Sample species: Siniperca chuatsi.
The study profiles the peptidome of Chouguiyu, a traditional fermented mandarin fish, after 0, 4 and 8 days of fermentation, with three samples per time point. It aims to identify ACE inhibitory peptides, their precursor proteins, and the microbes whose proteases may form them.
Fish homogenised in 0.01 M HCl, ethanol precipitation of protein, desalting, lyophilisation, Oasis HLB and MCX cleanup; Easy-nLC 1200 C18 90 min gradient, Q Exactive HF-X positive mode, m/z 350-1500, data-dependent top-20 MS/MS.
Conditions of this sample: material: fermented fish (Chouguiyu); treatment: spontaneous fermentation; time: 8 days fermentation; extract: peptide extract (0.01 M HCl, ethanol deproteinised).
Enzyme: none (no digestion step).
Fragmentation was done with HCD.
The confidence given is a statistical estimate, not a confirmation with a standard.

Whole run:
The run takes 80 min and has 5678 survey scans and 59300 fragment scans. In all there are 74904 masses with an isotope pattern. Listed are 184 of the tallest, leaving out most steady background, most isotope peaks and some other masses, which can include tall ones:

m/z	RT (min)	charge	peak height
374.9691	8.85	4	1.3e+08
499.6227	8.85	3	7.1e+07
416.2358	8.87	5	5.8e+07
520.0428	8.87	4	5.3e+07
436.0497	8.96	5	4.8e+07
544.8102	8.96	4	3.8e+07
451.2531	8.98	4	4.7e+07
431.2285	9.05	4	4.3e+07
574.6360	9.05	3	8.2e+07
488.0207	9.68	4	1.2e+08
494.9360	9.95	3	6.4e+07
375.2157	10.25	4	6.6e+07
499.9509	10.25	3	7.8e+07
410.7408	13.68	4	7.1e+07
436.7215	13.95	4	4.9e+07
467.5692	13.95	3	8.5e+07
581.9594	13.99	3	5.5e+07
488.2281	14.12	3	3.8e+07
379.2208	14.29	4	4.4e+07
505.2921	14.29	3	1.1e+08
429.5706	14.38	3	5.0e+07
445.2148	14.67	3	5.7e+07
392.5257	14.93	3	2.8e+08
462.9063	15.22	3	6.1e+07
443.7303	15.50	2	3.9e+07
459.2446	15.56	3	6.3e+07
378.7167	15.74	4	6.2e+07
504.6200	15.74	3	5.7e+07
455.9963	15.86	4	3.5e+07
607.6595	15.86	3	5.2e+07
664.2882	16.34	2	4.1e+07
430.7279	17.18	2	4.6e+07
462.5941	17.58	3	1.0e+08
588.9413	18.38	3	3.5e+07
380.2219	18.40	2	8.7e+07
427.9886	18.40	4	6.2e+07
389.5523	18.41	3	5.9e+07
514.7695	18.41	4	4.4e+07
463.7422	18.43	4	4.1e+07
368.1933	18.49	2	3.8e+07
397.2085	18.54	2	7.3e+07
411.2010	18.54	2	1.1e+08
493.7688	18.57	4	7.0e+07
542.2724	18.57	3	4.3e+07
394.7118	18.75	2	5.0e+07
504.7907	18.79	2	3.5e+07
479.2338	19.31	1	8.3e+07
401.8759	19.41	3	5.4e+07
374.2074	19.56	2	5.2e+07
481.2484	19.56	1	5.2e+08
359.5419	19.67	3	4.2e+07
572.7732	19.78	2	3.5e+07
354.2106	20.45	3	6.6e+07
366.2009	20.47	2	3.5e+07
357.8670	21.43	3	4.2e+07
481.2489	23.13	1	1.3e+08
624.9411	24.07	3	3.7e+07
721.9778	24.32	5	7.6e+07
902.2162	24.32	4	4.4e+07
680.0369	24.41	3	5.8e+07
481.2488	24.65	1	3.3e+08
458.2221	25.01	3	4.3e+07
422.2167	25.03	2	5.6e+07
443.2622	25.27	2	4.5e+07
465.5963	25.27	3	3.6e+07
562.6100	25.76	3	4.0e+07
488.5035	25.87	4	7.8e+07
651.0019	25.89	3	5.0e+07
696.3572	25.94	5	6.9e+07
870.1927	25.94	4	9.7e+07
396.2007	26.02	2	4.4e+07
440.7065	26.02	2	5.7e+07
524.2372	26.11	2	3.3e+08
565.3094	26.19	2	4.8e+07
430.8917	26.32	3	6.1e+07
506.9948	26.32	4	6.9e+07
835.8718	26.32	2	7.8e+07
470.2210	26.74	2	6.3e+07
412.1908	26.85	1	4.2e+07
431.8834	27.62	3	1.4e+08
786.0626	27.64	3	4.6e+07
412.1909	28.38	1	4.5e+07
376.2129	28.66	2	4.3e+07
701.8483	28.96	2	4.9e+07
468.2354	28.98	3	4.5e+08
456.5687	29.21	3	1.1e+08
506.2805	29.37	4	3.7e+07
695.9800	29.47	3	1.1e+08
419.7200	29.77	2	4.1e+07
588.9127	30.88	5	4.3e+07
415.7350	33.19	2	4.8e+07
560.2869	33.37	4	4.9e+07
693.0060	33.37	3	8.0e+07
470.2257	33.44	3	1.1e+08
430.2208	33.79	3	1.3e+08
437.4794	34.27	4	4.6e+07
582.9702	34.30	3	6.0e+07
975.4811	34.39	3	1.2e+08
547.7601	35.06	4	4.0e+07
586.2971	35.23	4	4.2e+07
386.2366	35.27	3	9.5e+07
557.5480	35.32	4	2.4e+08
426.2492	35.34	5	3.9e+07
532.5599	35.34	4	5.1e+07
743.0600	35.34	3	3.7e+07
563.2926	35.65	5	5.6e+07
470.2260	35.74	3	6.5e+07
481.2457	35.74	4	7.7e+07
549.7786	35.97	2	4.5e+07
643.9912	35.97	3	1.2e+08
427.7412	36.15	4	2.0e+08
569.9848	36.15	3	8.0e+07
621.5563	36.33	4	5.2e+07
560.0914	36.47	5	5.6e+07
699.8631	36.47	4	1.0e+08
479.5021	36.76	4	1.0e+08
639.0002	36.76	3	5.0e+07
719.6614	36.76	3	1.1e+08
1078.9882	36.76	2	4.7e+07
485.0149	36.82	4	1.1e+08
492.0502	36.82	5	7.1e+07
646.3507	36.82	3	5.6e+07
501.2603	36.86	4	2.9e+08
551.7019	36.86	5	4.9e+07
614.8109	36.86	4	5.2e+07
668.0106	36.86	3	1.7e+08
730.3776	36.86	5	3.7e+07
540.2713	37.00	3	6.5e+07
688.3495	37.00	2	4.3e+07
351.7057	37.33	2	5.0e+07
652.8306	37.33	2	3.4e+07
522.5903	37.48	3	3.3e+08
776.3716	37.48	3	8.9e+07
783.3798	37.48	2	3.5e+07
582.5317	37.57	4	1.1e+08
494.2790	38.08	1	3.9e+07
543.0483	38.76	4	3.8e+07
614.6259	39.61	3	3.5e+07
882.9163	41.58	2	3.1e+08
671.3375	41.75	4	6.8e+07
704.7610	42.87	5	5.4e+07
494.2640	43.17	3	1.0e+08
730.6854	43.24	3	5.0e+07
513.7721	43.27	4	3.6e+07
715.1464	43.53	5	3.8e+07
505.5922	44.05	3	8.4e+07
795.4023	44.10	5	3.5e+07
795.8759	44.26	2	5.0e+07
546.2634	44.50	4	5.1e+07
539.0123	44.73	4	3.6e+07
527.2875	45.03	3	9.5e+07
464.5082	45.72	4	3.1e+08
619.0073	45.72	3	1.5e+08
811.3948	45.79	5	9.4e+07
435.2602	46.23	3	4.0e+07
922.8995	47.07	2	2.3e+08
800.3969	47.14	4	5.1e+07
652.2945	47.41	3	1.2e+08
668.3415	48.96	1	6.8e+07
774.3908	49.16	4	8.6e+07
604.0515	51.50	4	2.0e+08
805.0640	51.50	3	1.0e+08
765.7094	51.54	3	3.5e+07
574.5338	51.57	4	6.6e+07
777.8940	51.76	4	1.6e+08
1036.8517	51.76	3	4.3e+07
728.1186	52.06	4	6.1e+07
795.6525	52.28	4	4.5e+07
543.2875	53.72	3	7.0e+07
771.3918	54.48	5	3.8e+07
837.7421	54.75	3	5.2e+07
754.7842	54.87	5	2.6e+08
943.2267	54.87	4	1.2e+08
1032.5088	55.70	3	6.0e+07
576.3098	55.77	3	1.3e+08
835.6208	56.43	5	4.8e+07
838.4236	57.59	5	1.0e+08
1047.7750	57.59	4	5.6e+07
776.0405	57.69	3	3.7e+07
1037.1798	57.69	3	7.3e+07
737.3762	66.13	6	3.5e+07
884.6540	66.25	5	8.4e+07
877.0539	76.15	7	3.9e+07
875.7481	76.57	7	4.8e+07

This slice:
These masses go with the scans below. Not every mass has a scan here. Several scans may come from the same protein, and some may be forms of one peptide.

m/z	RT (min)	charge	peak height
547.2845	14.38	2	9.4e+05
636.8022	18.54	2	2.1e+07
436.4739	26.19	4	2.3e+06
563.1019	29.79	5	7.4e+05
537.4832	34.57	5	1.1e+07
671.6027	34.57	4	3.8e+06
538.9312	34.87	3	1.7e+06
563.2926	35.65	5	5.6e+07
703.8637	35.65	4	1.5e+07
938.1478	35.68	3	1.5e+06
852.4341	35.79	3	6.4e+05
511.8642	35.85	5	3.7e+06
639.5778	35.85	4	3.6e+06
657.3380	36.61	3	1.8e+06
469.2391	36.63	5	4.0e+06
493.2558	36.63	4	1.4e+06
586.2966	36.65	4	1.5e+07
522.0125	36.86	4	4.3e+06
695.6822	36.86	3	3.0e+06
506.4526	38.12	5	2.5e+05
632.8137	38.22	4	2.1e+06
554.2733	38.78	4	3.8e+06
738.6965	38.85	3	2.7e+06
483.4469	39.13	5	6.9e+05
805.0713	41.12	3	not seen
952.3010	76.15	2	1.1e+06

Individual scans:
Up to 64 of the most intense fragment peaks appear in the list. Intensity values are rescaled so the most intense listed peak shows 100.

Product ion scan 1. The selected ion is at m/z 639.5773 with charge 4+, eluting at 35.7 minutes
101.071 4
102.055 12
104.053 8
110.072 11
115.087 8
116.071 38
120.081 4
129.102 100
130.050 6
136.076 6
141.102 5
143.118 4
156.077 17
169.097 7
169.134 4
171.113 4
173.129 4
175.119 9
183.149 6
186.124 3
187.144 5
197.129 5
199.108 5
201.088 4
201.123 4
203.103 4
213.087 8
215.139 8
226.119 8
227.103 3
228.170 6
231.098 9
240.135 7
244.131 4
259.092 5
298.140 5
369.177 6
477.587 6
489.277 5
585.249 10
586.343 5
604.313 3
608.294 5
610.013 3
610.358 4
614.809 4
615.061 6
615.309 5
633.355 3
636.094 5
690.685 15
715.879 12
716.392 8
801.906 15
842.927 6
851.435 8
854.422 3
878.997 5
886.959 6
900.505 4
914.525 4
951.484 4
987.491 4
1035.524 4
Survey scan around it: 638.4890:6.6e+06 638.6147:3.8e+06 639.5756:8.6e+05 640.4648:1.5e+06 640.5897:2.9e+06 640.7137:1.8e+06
Peptide: VKEEPAEAVGDWRKNIEDKADR
Reliability: 90%
Other candidates: none close
Interpreted peaks:
102.055 → imm E
175.119 → y1
228.170 → b2
477.587 → y11^3
489.277 → y4
604.313 → y5
614.809 → y21^4
615.061 → y21^4 isotope
615.309 → y21^4 2nd isotope
690.685 → y18^3
715.879 → y11^2
801.906 → y13^2
842.927 → y14-NH3^2
851.435 → y14^2
854.422 → b8
886.959 → y15^2
951.484 → y16^2
1035.524 → y18^2

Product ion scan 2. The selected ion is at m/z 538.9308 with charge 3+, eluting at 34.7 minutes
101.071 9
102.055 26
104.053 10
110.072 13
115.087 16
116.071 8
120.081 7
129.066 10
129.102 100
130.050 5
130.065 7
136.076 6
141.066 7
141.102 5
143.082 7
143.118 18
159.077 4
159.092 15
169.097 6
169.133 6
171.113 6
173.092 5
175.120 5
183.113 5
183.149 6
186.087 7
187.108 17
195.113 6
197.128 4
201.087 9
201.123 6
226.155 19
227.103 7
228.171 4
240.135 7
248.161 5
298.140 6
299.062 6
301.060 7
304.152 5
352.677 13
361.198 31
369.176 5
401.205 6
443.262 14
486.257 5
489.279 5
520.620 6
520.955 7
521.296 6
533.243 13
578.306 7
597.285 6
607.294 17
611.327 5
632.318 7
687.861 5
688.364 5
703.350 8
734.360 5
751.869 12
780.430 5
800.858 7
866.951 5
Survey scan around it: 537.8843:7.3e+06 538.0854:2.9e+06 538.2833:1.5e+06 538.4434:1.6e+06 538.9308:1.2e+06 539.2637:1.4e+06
Peptide: EVKEEPAEAVGDWR
Reliability: 90%
Other candidates: none close
Interpreted peaks:
102.055 → a1
159.092 → imm W
175.120 → y1
201.123 → a2
298.140 → int(EPA)
361.198 → y2
369.176 → int(PAEA)
486.257 → b4
533.243 → y4
597.285 → b5-H2O
632.318 → y5
703.350 → y6
734.360 → y13-H2O^2

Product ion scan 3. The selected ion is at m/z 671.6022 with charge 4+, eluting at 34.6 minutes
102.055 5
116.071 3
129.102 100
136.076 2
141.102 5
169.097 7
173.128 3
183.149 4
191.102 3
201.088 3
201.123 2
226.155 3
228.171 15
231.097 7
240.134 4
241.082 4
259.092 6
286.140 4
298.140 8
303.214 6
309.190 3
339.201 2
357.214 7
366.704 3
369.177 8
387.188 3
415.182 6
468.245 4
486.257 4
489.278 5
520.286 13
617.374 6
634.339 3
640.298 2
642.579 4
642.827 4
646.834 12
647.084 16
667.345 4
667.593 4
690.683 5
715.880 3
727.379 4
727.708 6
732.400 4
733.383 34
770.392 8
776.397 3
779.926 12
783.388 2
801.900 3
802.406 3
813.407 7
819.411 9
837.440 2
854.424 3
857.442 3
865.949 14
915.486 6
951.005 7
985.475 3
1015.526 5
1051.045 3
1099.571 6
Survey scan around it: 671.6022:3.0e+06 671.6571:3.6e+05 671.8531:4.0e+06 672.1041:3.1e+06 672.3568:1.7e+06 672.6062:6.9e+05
Against scan 1, this peptide measures about 128.10 Da heavier. Recurring here: that scan's b2 and b8. Shifted by that mass, divided by the ion's charge: that scan's y1 to 303.214 (y2 here), y4 to 617.374 (y5 here), y5 to 732.400 (y6 here), y11^2 to 779.926 (y12^2 here), y11^3 to 520.286 (y12^3 here).
Peptide: VKEEPAEAVGDWRKNIEDKADRK
Reliability: 99%
Other candidates: none close
Interpreted peaks:
102.055 → imm E
129.102 → y1-H2O
141.102 → int(PA-CO)
169.097 → int(PA)
201.088 → int(AE)
228.171 → b2
231.097 → int(EE-CO)
241.082 → int(EE-H2O)
259.092 → int(EE)
298.140 → int(EPA)
303.214 → y2
309.190 → y5^2
339.201 → b3-H2O
357.214 → b3
366.704 → y6^2
369.177 → int(PAEA)
387.188 → int(KEE)
468.245 → b4-H2O
486.257 → b4
489.278 → y4
520.286 → y12^3
617.374 → y5
634.339 → y16^3
646.834 → y22^4
647.084 → y22^4 isotope
667.345 → parent-NH3^4
667.593 → parent-NH3^4 isotope
732.400 → y6
733.383 → y19^3
776.397 → y20^3
779.926 → y12^2
783.388 → b7
819.411 → y21^3
837.440 → y13^2
854.424 → b8
857.442 → y14-NH3^2
865.949 → y14^2
915.486 → y15^2
951.005 → y16^2
1015.526 → y17^2
1051.045 → y18^2
1099.571 → y19^2

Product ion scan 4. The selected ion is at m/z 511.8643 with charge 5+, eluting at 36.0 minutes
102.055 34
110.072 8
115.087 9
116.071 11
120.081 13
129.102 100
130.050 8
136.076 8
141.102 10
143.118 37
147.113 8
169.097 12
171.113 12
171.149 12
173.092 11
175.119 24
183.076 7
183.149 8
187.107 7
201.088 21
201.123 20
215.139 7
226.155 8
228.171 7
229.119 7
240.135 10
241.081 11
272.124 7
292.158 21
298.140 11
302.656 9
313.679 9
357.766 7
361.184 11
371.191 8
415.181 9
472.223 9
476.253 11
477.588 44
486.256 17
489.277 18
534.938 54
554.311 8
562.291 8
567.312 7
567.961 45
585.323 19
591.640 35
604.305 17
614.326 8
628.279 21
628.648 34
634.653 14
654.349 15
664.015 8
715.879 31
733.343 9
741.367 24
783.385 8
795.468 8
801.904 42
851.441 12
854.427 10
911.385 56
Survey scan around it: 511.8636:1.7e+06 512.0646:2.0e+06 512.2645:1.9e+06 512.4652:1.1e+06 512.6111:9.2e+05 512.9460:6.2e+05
The same neutral mass as scan 1, in a different charge state and at about the same time. The peaks in common include scan 1's b8, y1, y4, y5, y11^2, y11^3, y13^2 and y14^2.
Peptide: VKEEPAEAVGDWRKNIEDKADR
Reliability: 99%
Other candidates: none close
Interpreted peaks:
102.055 → imm E
141.102 → int(PA-CO)
143.118 → int(AV-CO)
169.097 → int(PA)
171.113 → int(AV)
173.092 → int(AE-CO)
175.119 → y1
183.076 → int(AE-H2O)
201.088 → int(AE)
228.171 → b2
272.124 → int(AEA)
292.158 → b5^2
298.140 → int(EPA)
302.656 → y5^2
361.184 → y3
371.191 → int(AEAV)
472.223 → y8-NH3^2
477.588 → y11^3
486.256 → b4
489.277 → y4
534.938 → y13^3
567.961 → y14^3
585.323 → int(WRKN)
591.640 → y15^3
604.305 → y5
614.326 → y10-NH3^2
634.653 → y16^3
654.349 → b6
715.879 → y11^2
733.343 → y6
783.385 → b7
801.904 → y13^2
851.441 → y14^2
854.427 → b8

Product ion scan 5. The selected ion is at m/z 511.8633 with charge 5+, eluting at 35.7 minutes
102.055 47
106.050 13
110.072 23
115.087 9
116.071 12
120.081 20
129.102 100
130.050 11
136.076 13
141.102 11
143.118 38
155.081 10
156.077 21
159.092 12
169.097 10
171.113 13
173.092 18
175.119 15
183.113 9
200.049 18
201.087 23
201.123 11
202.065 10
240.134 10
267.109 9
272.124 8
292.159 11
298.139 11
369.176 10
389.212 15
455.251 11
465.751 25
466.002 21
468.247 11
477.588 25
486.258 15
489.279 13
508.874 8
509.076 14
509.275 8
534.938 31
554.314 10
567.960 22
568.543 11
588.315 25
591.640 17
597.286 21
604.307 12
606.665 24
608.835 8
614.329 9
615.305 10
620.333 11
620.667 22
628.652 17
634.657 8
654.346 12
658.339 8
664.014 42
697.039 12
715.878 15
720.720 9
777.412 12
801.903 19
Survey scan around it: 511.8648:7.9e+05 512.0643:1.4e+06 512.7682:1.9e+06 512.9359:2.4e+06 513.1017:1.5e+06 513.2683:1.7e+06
The same neutral mass as scan 1, in a different charge state and at about the same time. Shared peaks include scan 1's y1, y4, y5, y11^2, y11^3 and y13^2.
Peptide: VKEEPAEAVGDWRKNIEDKADR
Reliability: 90%
Other candidates: none close
Interpreted peaks:
102.055 → imm E
159.092 → imm W
175.119 → y1
272.124 → int(AEA)
292.159 → b5^2
298.139 → int(EPA)
369.176 → int(PAEA)
468.247 → b4-H2O
477.588 → y11^3
486.258 → b4
489.279 → y4
534.938 → y13^3
567.960 → y14^3
591.640 → y15^3
604.307 → y5
614.329 → y10-NH3^2
634.657 → y16^3
654.346 → b6
658.339 → y17^3
715.878 → y11^2
801.903 → y13^2

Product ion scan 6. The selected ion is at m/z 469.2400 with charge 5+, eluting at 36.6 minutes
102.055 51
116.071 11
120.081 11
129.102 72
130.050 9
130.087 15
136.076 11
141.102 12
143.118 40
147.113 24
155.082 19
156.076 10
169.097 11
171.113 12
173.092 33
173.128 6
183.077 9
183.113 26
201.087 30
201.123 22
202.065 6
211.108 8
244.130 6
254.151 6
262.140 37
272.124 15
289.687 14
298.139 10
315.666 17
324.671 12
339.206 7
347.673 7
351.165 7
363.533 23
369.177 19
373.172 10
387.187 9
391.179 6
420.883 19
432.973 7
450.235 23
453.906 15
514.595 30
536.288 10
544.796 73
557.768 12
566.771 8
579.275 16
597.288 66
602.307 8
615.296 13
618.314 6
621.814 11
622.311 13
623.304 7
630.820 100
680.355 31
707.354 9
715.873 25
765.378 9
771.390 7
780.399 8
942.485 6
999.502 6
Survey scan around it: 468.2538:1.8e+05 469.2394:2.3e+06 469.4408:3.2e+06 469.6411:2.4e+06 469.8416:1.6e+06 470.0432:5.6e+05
Peptide: EVKEEPAEAVGDWRKNIEDK
Reliability: 99%
Other candidates: none close
Interpreted peaks:
102.055 → a1
129.102 → y1-H2O
130.087 → y1-NH3
141.102 → int(PA-CO)
143.118 → int(AV-CO)
147.113 → y1
169.097 → int(PA)
171.113 → int(AV)
173.092 → int(AE-CO)
183.077 → int(AE-H2O)
201.087 → int(AE)
201.123 → a2
211.108 → b2-H2O
244.130 → y2-H2O
262.140 → y2
272.124 → int(AEA)
298.139 → int(EPA)
339.206 → b3-H2O
347.673 → b6-H2O^2
363.533 → y8^3
369.177 → int(PAEA)
373.172 → y3-H2O
387.187 → int(KEE)
391.179 → y3
420.883 → y10^3
453.906 → y11^3
536.288 → y8-NH3^2
544.796 → y8^2
597.288 → b5-H2O
602.307 → y9^2
615.296 → b5
618.314 → y5
621.814 → y10-H2O^2
622.311 → y10-NH3^2
630.820 → y10^2
680.355 → y11^2
707.354 → y12-NH3^2
715.873 → y12^2
765.378 → b7-H2O
771.390 → y13-H2O^2
780.399 → y13^2

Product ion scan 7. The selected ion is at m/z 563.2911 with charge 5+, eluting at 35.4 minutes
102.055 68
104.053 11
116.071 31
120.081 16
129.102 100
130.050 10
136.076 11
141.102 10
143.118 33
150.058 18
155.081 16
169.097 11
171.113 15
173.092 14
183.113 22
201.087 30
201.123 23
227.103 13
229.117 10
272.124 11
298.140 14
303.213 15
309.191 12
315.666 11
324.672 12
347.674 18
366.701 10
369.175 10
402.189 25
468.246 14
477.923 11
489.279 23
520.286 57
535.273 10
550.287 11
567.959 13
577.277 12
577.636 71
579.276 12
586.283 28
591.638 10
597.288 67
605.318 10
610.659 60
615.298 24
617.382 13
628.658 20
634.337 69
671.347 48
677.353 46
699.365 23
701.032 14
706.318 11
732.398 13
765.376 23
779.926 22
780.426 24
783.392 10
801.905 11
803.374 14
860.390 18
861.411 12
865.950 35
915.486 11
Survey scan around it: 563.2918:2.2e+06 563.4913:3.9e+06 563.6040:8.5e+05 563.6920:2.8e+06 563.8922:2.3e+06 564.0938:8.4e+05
Against scan 3, this peptide measures about 129.04 Da heavier. Recurring here: scan 3's y5^2, y6, y6^2, y12^2, y12^3, y14^2, y15^2 and y16^3. Shifted by that mass: that scan's b4 to 615.298 (b5 here).
Peptide: EVKEEPAEAVGDWRKNIEDKADRK
Reliability: 99%
Other candidates: none close
Interpreted peaks:
102.055 → a1
129.102 → y1-H2O
141.102 → int(PA-CO)
143.118 → int(AV-CO)
169.097 → int(PA)
171.113 → int(AV)
173.092 → int(AE-CO)
201.087 → int(AE)
201.123 → a2
227.103 → int(EP)
229.117 → b2
272.124 → int(AEA)
298.140 → int(EPA)
303.213 → y2
309.191 → y5^2
347.674 → b6-H2O^2
366.701 → y6^2
369.175 → int(PAEA)
468.246 → b4-H2O
489.279 → y4
520.286 → y12^3
577.636 → y14^3
597.288 → b5-H2O
610.659 → y15^3
615.298 → b5
634.337 → y16^3
677.353 → y17^3
701.032 → y18^3
732.398 → y6
765.376 → b7-H2O
779.926 → y12^2
780.426 → y12^2 isotope
783.392 → b7
865.950 → y14^2
915.486 → y15^2

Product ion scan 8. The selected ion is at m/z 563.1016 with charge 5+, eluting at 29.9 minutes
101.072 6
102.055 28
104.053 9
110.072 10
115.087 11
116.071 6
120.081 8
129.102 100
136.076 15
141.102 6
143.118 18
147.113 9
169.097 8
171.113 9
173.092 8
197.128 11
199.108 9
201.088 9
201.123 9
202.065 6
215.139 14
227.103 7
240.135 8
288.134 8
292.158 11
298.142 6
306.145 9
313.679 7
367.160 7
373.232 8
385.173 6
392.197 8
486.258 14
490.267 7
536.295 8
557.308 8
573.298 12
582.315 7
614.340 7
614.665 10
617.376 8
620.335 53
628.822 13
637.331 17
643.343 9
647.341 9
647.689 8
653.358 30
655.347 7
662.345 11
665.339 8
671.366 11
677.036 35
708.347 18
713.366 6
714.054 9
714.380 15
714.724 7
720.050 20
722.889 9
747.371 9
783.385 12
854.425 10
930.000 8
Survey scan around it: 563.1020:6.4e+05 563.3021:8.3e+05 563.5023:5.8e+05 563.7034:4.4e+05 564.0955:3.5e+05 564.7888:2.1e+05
Against scan 3, this peptide measures about 128.09 Da heavier. The peaks in common include that scan's b4, b7 and b8. Shifted by that mass, divided by the ion's charge: that scan's y4 to 617.376 (y5 here), y5^2 to 373.232 (y6^2 here), y14^2 to 930.000 (y15^2 here), y16^3 to 677.036 (y17^3 here).
Peptide: VKEEPAEAVGDWRKNIEDKADRKK
Reliability: 90%
Other candidates: none close
Interpreted peaks:
102.055 → imm E
129.102 → y1-H2O
147.113 → y1
292.158 → b5^2
298.142 → int(EPA)
373.232 → y6^2
392.197 → b7^2
486.258 → b4
617.376 → y5
620.335 → y15^3
653.358 → y16^3
677.036 → y17^3
720.050 → y18^3
783.385 → b7
854.425 → b8
930.000 → y15^2

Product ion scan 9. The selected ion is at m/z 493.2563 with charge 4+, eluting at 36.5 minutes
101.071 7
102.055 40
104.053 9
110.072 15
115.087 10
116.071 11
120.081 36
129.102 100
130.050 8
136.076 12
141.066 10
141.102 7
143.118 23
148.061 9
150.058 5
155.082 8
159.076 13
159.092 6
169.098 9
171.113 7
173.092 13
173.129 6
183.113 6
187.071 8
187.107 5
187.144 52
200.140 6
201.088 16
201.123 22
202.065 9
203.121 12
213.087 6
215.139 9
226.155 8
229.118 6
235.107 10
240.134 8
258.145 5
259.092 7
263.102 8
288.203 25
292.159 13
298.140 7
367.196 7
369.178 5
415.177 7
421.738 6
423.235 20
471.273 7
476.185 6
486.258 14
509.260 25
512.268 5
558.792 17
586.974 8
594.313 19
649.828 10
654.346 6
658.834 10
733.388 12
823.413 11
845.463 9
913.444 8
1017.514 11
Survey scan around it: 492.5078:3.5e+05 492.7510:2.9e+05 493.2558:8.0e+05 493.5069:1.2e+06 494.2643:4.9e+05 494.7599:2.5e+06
Compared with scan 1, this peptide measures about 585.28 Da lighter. Moved by the same mass, divided by the ion's charge: scan 1's y11^2 to 423.235 (y6^2 here), y13^2 to 509.260 (y8^2 here), y14^2 to 558.792 (y9^2 here), y15^2 to 594.313 (y10^2 here), y16^2 to 658.834 (y11^2 here).
Peptide: VKEEPAEAVGDWRKNIE
Reliability: 99%
Other candidates: none close
Interpreted peaks:
102.055 → imm E
130.050 → y1-H2O
148.061 → y1
159.092 → imm W
292.159 → b5^2
298.140 → int(EPA)
369.178 → int(PAEA)
423.235 → y6^2
486.258 → b4
509.260 → y8^2
558.792 → y9^2
594.313 → y10^2
649.828 → y11-H2O^2
654.346 → b6
658.834 → y11^2
845.463 → y6
1017.514 → y8

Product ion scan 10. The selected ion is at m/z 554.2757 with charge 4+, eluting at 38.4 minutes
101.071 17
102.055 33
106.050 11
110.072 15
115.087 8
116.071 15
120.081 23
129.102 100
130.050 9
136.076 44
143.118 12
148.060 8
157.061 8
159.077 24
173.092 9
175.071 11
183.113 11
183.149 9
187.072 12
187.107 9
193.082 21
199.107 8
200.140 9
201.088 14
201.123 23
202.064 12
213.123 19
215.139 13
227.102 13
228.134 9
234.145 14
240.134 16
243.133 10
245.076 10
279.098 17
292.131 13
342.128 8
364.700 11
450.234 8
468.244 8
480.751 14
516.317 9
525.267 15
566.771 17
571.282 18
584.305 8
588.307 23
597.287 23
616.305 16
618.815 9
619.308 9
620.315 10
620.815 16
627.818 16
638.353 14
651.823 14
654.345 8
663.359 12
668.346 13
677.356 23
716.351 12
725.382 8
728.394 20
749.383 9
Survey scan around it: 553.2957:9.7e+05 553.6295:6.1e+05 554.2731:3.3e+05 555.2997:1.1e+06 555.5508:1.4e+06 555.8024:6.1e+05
Compared with scan 6, this peptide measures about 128.09 Da lighter. Shifted by that mass, divided by the ion's charge: that scan's y8^2 to 480.751 (y7^2 here), y10^2 to 566.771 (y9^2 here), y11^2 to 616.305 (y10^2 here), y12^2 to 651.823 (y11^2 here), y13^2 to 716.351 (y12^2 here).
Peptide: EVKEEPAEAVGDWRKNIED
Reliability: 90%
Other candidates: none close
Interpreted peaks:
102.055 → a1
201.123 → a2
245.076 → y2-H2O
468.244 → b4-H2O
480.751 → y7^2
566.771 → y9^2
597.287 → b5-H2O
616.305 → y10^2
651.823 → y11^2
716.351 → y12^2

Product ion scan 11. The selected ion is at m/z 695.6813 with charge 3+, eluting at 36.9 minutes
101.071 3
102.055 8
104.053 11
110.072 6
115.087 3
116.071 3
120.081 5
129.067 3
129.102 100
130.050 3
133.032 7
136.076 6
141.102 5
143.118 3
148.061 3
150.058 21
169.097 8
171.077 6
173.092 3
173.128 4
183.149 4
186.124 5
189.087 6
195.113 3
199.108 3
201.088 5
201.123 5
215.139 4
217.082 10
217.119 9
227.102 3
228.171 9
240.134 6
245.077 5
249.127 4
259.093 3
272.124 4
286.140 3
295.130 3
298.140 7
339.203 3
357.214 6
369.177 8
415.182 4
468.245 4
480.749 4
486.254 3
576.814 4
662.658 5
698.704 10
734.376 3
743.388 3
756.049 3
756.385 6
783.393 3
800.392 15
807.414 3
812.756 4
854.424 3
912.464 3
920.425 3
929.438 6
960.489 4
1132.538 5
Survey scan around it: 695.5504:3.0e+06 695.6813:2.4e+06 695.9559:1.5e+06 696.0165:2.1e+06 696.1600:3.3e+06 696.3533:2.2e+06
Against scan 9, the neutral mass is about 115.03 Da heavier. The peaks in common include scan 9's b4. Shifted by that mass, divided by the ion's charge: that scan's y6 to 960.489 (y7 here), y6^2 to 480.749 (y7^2 here), y8 to 1132.538 (y9 here).
Peptide: VKEEPAEAVGDWRKNIED
Reliability: 90%
Other candidates: none close
Interpreted peaks:
102.055 → imm E
228.171 → b2
245.077 → y2-H2O
339.203 → b3-H2O
357.214 → b3
468.245 → b4-H2O
480.749 → y7^2
486.254 → b4
662.658 → y17^3
734.376 → b13^2
783.393 → b7
800.392 → y14^2
854.424 → b8
920.425 → y16-H2O^2
929.438 → y16^2
960.489 → y7
1132.538 → y9

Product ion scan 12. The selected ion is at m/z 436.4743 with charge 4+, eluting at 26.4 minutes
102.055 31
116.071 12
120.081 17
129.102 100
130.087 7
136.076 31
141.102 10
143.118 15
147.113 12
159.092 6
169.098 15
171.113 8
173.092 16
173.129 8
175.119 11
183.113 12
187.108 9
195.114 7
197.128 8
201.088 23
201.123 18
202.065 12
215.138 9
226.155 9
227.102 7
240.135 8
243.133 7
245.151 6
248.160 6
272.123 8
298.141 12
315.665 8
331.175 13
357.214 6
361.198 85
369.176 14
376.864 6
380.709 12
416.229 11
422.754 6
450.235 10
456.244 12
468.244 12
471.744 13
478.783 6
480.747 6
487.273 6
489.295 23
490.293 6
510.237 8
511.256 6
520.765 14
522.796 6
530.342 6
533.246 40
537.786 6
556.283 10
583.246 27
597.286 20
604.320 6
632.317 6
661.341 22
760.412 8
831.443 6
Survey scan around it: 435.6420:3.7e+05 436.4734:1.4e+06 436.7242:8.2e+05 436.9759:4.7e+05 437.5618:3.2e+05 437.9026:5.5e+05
Relative to scan 2, this peptide measures about 128.10 Da heavier. Moved by the same mass: scan 2's y2 to 489.295 (y3 here), y4 to 661.341 (y5 here), y5 to 760.412 (y6 here), y6 to 831.443 (y7 here).
Peptide: EVKEEPAEAVGDWRK
Reliability: 99%
Other candidates: none close
Interpreted peaks:
102.055 → a1
129.102 → y1-H2O
130.087 → y1-NH3
147.113 → y1
159.092 → imm W
201.123 → a2
245.151 → y3^2
272.123 → int(AEA)
298.141 → int(EPA)
331.175 → y5^2
357.214 → b3
369.176 → int(PAEA)
376.864 → y10^3
380.709 → y6^2
416.229 → y7^2
468.244 → b4-H2O
471.744 → y8-H2O^2
480.747 → y8^2
489.295 → y3
556.283 → y10-NH3^2
597.286 → b5-H2O
604.320 → y4
661.341 → y5
760.412 → y6
831.443 → y7

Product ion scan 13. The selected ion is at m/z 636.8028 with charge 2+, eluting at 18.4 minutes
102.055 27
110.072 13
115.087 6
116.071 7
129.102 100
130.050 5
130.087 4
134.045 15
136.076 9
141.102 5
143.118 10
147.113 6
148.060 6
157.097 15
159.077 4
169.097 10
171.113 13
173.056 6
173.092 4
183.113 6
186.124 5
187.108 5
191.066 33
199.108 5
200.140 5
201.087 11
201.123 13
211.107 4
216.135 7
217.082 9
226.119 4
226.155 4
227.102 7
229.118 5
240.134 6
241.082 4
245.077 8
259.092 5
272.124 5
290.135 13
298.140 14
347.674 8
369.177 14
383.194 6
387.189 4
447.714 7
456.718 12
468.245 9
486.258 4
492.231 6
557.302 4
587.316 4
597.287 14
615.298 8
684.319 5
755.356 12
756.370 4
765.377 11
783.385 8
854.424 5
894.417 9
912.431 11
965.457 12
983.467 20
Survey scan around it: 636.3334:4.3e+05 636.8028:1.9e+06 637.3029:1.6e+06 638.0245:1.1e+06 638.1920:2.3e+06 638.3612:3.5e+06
Relative to scan 2, the neutral mass is about 342.18 Da lighter. Recurring here: that scan's b4. Shifted by that mass: scan 2's y4 to 191.066 (y2 here), y5 to 290.135 (y3 here).
Peptide: EVKEEPAEAVGD
Reliability: 99%
Other candidates: none close
Interpreted peaks:
102.055 → a1
129.102 → int(VG-CO)
134.045 → y1
141.102 → int(PA-CO)
143.118 → int(AV-CO)
157.097 → int(VG)
169.097 → int(PA)
171.113 → int(AV)
173.056 → y2-H2O
173.092 → int(AE-CO)
191.066 → y2
199.108 → int(EP-CO)
201.087 → int(AE)
201.123 → a2
211.107 → b2-H2O
227.102 → int(EP)
229.118 → b2
241.082 → int(EE-H2O)
259.092 → int(EE)
272.124 → y3-H2O
290.135 → y3
298.140 → int(EPA)
347.674 → b6-H2O^2
369.177 → int(PAEA)
383.194 → b7-H2O^2
387.189 → int(KEE)
447.714 → b8-H2O^2
456.718 → b8^2
468.245 → b4-H2O
486.258 → b4
597.287 → b5-H2O
615.298 → b5
765.377 → b7-H2O
783.385 → b7
894.417 → b8-H2O
912.431 → b8
965.457 → b9-H2O
983.467 → b9

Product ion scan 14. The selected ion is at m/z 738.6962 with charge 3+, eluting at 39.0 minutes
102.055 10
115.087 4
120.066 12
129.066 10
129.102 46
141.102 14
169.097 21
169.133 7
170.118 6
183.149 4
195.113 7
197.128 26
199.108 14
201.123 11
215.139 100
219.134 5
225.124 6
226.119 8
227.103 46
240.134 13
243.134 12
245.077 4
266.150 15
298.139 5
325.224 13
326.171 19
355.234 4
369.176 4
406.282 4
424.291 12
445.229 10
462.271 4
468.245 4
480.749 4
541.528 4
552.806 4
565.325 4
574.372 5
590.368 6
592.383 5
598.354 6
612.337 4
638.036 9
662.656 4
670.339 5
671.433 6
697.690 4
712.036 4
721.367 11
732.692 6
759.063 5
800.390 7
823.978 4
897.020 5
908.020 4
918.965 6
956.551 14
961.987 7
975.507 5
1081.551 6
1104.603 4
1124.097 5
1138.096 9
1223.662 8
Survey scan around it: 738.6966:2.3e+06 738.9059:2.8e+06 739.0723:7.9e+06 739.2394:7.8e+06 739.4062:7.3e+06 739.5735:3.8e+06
Against scan 11, this peptide measures about 129.04 Da heavier. The peaks in common include scan 11's y7^2, y14^2 and y17^3.
Peptide: EVKEEPAEAVGDWRKNIED
Reliability: 60%
Other candidates: something else, probability 40%
Interpreted peaks:
102.055 → a1
201.123 → a2
245.077 → y2-H2O
468.245 → b4-H2O
480.749 → y7^2
662.656 → y17^3
732.692 → parent-H2O^3
800.390 → y14^2

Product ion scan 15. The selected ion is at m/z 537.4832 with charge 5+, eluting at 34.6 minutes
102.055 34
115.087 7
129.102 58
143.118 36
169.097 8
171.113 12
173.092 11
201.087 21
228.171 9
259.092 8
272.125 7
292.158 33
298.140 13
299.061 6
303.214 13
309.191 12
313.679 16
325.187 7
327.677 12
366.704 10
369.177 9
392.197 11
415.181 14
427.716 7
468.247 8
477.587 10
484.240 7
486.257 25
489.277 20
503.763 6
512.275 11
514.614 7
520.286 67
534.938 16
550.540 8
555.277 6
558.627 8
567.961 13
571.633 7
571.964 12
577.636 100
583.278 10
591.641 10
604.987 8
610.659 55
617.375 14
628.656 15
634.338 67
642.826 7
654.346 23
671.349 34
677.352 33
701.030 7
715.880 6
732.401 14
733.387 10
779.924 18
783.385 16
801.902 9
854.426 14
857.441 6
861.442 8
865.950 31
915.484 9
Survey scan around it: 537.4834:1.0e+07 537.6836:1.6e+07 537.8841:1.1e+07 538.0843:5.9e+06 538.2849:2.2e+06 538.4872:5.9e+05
Same neutral mass as scan 3, at another charge and at about the same time. Shared peaks include scan 3's y6, y6^2, y12^2, y12^3, y14^2, y15^2, y16^3 and y19^3.
Peptide: VKEEPAEAVGDWRKNIEDKADRK
Reliability: 99%
Other candidates: none close
Interpreted peaks:
102.055 → imm E
129.102 → y1-H2O
143.118 → int(AV-CO)
169.097 → int(PA)
171.113 → int(AV)
173.092 → int(AE-CO)
201.087 → int(AE)
228.171 → b2
259.092 → int(EE)
272.125 → int(AEA)
292.158 → b5^2
298.140 → int(EPA)
303.214 → y2
309.191 → y5^2
327.677 → b6^2
366.704 → y6^2
369.177 → int(PAEA)
392.197 → b7^2
427.716 → b8^2
468.247 → b4-H2O
484.240 → int(KEEP)
486.257 → b4
489.277 → y4
520.286 → y12^3
558.627 → y13^3
577.636 → y14^3
610.659 → y15^3
617.375 → y5
634.338 → y16^3
654.346 → b6
677.352 → y17^3
701.030 → y18^3
732.401 → y6
733.387 → y19^3
779.924 → y12^2
783.385 → b7
854.426 → b8
857.441 → y14-NH3^2
861.442 → y7
865.950 → y14^2
915.484 → y15^2

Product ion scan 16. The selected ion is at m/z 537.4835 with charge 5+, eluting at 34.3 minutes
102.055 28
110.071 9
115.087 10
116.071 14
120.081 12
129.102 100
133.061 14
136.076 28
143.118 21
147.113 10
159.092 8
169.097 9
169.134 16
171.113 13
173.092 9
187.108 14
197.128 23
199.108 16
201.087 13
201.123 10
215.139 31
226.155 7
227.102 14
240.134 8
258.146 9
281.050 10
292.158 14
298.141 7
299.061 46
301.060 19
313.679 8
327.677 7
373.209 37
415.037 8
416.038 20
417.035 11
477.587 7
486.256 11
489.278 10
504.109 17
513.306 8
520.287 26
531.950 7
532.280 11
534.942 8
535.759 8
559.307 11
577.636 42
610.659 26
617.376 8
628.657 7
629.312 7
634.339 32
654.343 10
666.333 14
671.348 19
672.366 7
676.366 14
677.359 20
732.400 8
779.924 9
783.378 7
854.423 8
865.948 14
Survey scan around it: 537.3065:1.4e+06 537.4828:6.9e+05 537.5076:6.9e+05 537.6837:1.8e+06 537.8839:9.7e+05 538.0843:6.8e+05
The same neutral mass as scan 3, in a different charge state and at about the same time. Recurring here: scan 3's b8, y4, y5, y6, y12^2, y12^3, y14^2 and y16^3.
Peptide: VKEEPAEAVGDWRKNIEDKADRK
Reliability: 99%
Other candidates: none close
Interpreted peaks:
102.055 → imm E
129.102 → y1-H2O
147.113 → y1
159.092 → imm W
292.158 → b5^2
298.141 → int(EPA)
327.677 → b6^2
486.256 → b4
489.278 → y4
520.287 → y12^3
577.636 → y14^3
610.659 → y15^3
617.376 → y5
634.339 → y16^3
654.343 → b6
677.359 → y17^3
732.400 → y6
779.924 → y12^2
854.423 → b8
865.948 → y14^2

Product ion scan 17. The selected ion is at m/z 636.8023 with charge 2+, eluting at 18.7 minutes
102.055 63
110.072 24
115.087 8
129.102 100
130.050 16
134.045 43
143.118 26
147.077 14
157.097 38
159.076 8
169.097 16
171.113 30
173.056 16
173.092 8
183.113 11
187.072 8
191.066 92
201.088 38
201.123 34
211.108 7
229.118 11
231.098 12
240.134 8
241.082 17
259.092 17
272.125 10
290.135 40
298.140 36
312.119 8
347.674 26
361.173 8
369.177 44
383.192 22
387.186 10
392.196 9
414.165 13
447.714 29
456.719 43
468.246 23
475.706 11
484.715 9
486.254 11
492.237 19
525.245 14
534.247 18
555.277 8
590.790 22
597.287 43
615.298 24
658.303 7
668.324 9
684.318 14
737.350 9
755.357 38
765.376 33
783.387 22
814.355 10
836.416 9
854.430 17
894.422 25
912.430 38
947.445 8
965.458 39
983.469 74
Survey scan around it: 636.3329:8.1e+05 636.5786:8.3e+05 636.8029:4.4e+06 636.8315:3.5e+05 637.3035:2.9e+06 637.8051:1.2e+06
The same precursor as scan 13 and at about the same time. Recurring here: that scan's b5, b7, b8, b8^2, b9, y1, y2 and y3.
Peptide: EVKEEPAEAVGD
Reliability: 99%
Other candidates: none close
Interpreted peaks:
102.055 → a1
129.102 → int(VG-CO)
134.045 → y1
143.118 → int(AV-CO)
157.097 → int(VG)
169.097 → int(PA)
171.113 → int(AV)
173.056 → y2-H2O
173.092 → int(AE-CO)
191.066 → y2
201.088 → int(AE)
201.123 → a2
211.108 → b2-H2O
229.118 → b2
231.098 → int(EE-CO)
241.082 → int(EE-H2O)
259.092 → int(EE)
272.125 → y3-H2O
290.135 → y3
298.140 → int(EPA)
347.674 → b6-H2O^2
361.173 → y4
369.177 → int(PAEA)
383.192 → b7-H2O^2
387.186 → int(KEE)
392.196 → b7^2
447.714 → b8-H2O^2
456.719 → b8^2
468.246 → b4-H2O
486.254 → b4
492.237 → b9^2
597.287 → b5-H2O
615.298 → b5
658.303 → y7
765.376 → b7-H2O
783.387 → b7
894.422 → b8-H2O
912.430 → b8
965.458 → b9-H2O
983.469 → b9

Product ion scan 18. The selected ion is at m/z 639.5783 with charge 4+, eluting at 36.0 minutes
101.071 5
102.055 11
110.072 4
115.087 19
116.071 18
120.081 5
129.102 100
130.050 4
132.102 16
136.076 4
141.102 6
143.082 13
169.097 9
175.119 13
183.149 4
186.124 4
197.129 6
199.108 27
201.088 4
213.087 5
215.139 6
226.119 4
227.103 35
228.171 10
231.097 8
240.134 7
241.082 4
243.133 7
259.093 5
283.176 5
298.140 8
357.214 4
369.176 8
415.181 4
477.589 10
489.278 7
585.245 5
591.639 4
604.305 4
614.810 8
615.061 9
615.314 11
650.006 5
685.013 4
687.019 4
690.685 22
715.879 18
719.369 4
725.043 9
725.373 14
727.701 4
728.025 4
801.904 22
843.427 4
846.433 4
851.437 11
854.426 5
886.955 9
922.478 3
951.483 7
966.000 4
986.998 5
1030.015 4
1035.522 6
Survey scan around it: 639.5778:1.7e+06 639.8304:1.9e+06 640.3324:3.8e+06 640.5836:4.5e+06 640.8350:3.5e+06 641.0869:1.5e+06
The same neutral mass as scan 4, in a different charge state and at about the same time. The peaks in common include that scan's y1, y4, y5, y11^2, y11^3, y13^2, y14^2 and y15^3.
Peptide: VKEEPAEAVGDWRKNIEDKADR
Reliability: 99%
Other candidates: none close
Interpreted peaks:
102.055 → imm E
175.119 → y1
228.171 → b2
298.140 → int(EPA)
357.214 → b3
369.176 → int(PAEA)
477.589 → y11^3
489.278 → y4
591.639 → y15^3
604.305 → y5
614.810 → y21^4
615.061 → y21^4 isotope
615.314 → y21^4 2nd isotope
690.685 → y18^3
715.879 → y11^2
801.904 → y13^2
846.433 → y7
851.437 → y14^2
854.426 → b8
886.955 → y15^2
951.483 → y16^2
986.998 → y17^2
1035.522 → y18^2

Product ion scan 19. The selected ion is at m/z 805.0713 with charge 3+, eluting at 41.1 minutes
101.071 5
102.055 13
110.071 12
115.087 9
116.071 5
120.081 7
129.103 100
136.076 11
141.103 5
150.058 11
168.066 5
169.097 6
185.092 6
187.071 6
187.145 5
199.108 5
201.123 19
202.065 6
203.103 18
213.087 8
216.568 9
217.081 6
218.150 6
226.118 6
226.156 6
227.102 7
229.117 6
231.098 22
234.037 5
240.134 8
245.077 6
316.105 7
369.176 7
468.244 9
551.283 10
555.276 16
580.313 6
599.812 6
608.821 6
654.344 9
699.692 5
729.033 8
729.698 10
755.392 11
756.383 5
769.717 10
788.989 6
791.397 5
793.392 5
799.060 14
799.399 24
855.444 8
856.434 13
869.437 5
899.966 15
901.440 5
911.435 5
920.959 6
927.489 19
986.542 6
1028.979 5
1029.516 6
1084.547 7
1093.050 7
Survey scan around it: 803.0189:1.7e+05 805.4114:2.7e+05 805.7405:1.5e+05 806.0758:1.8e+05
Peptide: EVKEEPAEAVGDWRKNIEDKA
Reliability: 60%
Other candidates: something else, probability 40%
Interpreted peaks:
102.055 → a1
201.123 → a2
218.150 → y2
229.117 → b2
369.176 → int(PAEA)
468.244 → b4-H2O
580.313 → y9^2
729.033 → y19^3
799.060 → parent-H2O^3
799.399 → parent-NH3^3
899.966 → y16^2
911.435 → b16-NH3^2
1084.547 → y19-NH3^2
1093.050 → y19^2

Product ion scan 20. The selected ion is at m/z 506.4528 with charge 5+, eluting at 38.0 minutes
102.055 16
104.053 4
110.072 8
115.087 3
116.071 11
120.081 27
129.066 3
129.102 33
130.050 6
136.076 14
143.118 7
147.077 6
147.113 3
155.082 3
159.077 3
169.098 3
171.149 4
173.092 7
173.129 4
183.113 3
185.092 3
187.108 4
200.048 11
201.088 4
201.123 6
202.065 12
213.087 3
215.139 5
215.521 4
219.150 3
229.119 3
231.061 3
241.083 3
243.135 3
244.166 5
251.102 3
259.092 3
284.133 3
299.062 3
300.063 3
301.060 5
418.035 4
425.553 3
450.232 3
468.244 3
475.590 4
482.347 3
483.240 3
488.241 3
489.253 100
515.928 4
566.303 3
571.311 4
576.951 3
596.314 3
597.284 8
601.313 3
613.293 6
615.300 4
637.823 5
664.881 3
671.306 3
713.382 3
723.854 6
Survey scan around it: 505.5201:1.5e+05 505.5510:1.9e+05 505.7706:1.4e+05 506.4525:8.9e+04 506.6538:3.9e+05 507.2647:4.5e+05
Relative to scan 6, the neutral mass is about 186.06 Da heavier. Recurring here: scan 6's b5. Moved by the same mass, divided by the ion's charge: that scan's y8^2 to 637.823 (y10^2 here), y8^3 to 425.553 (y10^3 here), y10^2 to 723.854 (y12^2 here), y11^3 to 515.928 (y13^3 here).
Peptide: EVKEEPAEAVGDWRKNIEDKAD
Reliability: 60%
Other candidates: something else, probability 40%
Interpreted peaks:
102.055 → a1
201.123 → a2
229.119 → b2
425.553 → y10^3
468.244 → b4-H2O
515.928 → y13^3
597.284 → b5-H2O
615.300 → b5
637.823 → y10^2
723.854 → y12^2

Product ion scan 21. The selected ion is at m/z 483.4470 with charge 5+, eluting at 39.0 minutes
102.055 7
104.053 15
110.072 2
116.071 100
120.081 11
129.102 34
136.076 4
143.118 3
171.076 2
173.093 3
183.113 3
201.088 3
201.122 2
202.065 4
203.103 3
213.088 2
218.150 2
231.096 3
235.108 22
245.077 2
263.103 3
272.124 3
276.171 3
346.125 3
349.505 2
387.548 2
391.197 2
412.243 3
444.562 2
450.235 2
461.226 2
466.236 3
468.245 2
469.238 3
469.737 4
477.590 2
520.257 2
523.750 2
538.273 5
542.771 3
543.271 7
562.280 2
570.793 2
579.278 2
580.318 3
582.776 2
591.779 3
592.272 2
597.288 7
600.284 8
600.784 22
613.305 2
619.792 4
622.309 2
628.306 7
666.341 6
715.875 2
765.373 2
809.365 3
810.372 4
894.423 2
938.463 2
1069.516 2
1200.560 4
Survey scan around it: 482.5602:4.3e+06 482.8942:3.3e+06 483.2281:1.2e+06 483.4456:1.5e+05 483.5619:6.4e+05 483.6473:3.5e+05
Against scan 6, this peptide measures about 71.03 Da heavier. Shifted by that mass, divided by the ion's charge: that scan's y1 to 218.150 (y2 here), y8^2 to 580.318 (y9^2 here), y10^2 to 666.341 (y11^2 here), y10^3 to 444.562 (y11^3 here), y11^2 to 715.875 (y12^2 here).
Peptide: EVKEEPAEAVGDWRKNIEDKA
Reliability: 60%
Other candidates: something else, probability 40%
Interpreted peaks:
102.055 → a1
201.122 → a2
218.150 → y2
444.562 → y11^3
468.245 → b4-H2O
469.238 → b4-NH3
477.590 → y12^3
580.318 → y9^2
597.288 → b5-H2O
666.341 → y11^2
715.875 → y12^2
765.373 → b7-H2O
894.423 → b8-H2O

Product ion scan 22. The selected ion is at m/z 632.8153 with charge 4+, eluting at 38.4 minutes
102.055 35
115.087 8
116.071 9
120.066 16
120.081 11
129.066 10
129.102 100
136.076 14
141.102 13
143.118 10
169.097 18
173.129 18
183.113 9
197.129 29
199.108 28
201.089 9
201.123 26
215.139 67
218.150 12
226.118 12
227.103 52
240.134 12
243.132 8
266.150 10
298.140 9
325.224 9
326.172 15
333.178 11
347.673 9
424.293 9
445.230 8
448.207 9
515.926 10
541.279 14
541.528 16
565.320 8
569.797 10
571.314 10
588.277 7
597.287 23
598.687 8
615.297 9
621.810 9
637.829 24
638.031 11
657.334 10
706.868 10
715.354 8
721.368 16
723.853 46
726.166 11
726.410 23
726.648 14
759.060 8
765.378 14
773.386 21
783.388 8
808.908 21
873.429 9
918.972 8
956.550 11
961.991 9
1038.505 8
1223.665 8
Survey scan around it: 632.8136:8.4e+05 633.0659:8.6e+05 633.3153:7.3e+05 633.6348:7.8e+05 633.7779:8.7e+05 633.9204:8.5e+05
Against scan 6, this peptide measures about 186.07 Da heavier. Recurring here: that scan's b5. Moved by the same mass, divided by the ion's charge: scan 6's y1 to 333.178 (y3 here), y2 to 448.207 (y4 here), y8^2 to 637.829 (y10^2 here), y10^2 to 723.853 (y12^2 here), y11^2 to 773.386 (y13^2 here).
Peptide: EVKEEPAEAVGDWRKNIEDKAD
Reliability: 90%
Other candidates: none close
Interpreted peaks:
102.055 → a1
201.123 → a2
298.140 → int(EPA)
333.178 → y3
347.673 → b6-H2O^2
448.207 → y4
515.926 → y13^3
597.287 → b5-H2O
615.297 → b5
637.829 → y10^2
723.853 → y12^2
765.378 → b7-H2O
773.386 → y13^2
783.388 → b7
808.908 → y14^2
873.429 → y15^2

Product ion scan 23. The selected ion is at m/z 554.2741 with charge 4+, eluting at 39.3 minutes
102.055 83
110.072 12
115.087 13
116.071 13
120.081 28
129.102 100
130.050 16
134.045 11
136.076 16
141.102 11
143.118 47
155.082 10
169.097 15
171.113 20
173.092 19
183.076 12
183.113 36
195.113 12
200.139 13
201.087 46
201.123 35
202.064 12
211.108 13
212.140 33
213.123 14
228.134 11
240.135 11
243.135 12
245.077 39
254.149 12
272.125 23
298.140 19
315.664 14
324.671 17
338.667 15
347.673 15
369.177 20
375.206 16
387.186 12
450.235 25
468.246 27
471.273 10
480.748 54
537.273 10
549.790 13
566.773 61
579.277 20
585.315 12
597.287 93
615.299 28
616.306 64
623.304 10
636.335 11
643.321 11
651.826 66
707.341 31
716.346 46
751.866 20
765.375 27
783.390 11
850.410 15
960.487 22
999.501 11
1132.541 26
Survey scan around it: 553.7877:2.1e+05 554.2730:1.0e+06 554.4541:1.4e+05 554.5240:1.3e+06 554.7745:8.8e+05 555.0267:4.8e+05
Same precursor as scan 10. The peaks in common include that scan's y7^2, y9^2, y10^2, y11^2 and y12^2.
Peptide: EVKEEPAEAVGDWRKNIED
Reliability: 90%
Other candidates: none close
Interpreted peaks:
102.055 → a1
134.045 → y1
141.102 → int(PA-CO)
143.118 → int(AV-CO)
169.097 → int(PA)
171.113 → int(AV)
173.092 → int(AE-CO)
183.076 → int(AE-H2O)
200.139 → int(NI-CO)
201.087 → int(AE)
201.123 → a2
211.108 → b2-H2O
228.134 → int(NI)
243.135 → int(IE)
245.077 → y2-H2O
272.125 → int(AEA)
298.140 → int(EPA)
347.673 → b6-H2O^2
369.177 → int(PAEA)
387.186 → int(KEE)
468.246 → b4-H2O
480.748 → y7^2
566.773 → y9^2
597.287 → b5-H2O
615.299 → b5
616.306 → y10^2
651.826 → y11^2
707.341 → y12-H2O^2
716.346 → y12^2
751.866 → y13^2
765.375 → b7-H2O
783.390 → b7
960.487 → y7
1132.541 → y9

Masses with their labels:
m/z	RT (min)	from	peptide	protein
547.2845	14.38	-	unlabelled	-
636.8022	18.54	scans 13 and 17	EVKEEPAEAVGD	Troponin I (B9VJM2)
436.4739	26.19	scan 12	EVKEEPAEAVGDWRK	Troponin I (B9VJM2)
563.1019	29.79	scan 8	VKEEPAEAVGDWRKNIEDKADRKK	Troponin I (B9VJM2)
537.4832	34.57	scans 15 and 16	VKEEPAEAVGDWRKNIEDKADRK	Troponin I (B9VJM2)
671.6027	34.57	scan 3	VKEEPAEAVGDWRKNIEDKADRK	Troponin I (B9VJM2)
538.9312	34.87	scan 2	EVKEEPAEAVGDWR	Troponin I (B9VJM2)
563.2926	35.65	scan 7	EVKEEPAEAVGDWRKNIEDKADRK	Troponin I (B9VJM2)
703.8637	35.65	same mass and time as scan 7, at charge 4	EVKEEPAEAVGDWRKNIEDKADRK	Troponin I (B9VJM2)
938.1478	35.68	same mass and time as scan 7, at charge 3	EVKEEPAEAVGDWRKNIEDKADRK	Troponin I (B9VJM2)
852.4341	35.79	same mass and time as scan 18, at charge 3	VKEEPAEAVGDWRKNIEDKADR	Troponin I (B9VJM2)
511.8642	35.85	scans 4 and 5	VKEEPAEAVGDWRKNIEDKADR	Troponin I (B9VJM2)
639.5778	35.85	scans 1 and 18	VKEEPAEAVGDWRKNIEDKADR	Troponin I (B9VJM2)
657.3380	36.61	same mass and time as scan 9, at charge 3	VKEEPAEAVGDWRKNIE	Troponin I (B9VJM2)
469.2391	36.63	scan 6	EVKEEPAEAVGDWRKNIEDK	Troponin I (B9VJM2)
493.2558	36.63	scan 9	VKEEPAEAVGDWRKNIE	Troponin I (B9VJM2)
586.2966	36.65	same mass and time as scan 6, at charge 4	EVKEEPAEAVGDWRKNIEDK	Troponin I (B9VJM2)
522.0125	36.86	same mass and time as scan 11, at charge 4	VKEEPAEAVGDWRKNIED	Troponin I (B9VJM2)
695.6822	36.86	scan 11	VKEEPAEAVGDWRKNIED	Troponin I (B9VJM2)
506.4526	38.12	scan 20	EVKEEPAEAVGDWRKNIEDKAD (uncertain)	Troponin I (B9VJM2), if the peptide is right
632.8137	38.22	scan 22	EVKEEPAEAVGDWRKNIEDKAD	Troponin I (B9VJM2)
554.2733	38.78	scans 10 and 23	EVKEEPAEAVGDWRKNIED	Troponin I (B9VJM2)
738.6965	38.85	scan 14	EVKEEPAEAVGDWRKNIED (uncertain)	Troponin I (B9VJM2), if the peptide is right
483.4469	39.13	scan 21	EVKEEPAEAVGDWRKNIEDKA (uncertain)	Troponin I (B9VJM2), if the peptide is right
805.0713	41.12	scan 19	EVKEEPAEAVGDWRKNIEDKA (uncertain)	Troponin I (B9VJM2), if the peptide is right
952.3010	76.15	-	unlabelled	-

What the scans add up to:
- Scans 1, 2, 3, 4, 5, 6, 7, 8, 9, 10, 11, 12, 13, 15, 16, 17, 18, 22 and 23: 12 peptides of Troponin I (B9VJM2, Siniperca chuatsi). These scans cover residues 142-166 of its 171 residues. Scans 14, 19, 20 and 21 may belong here too.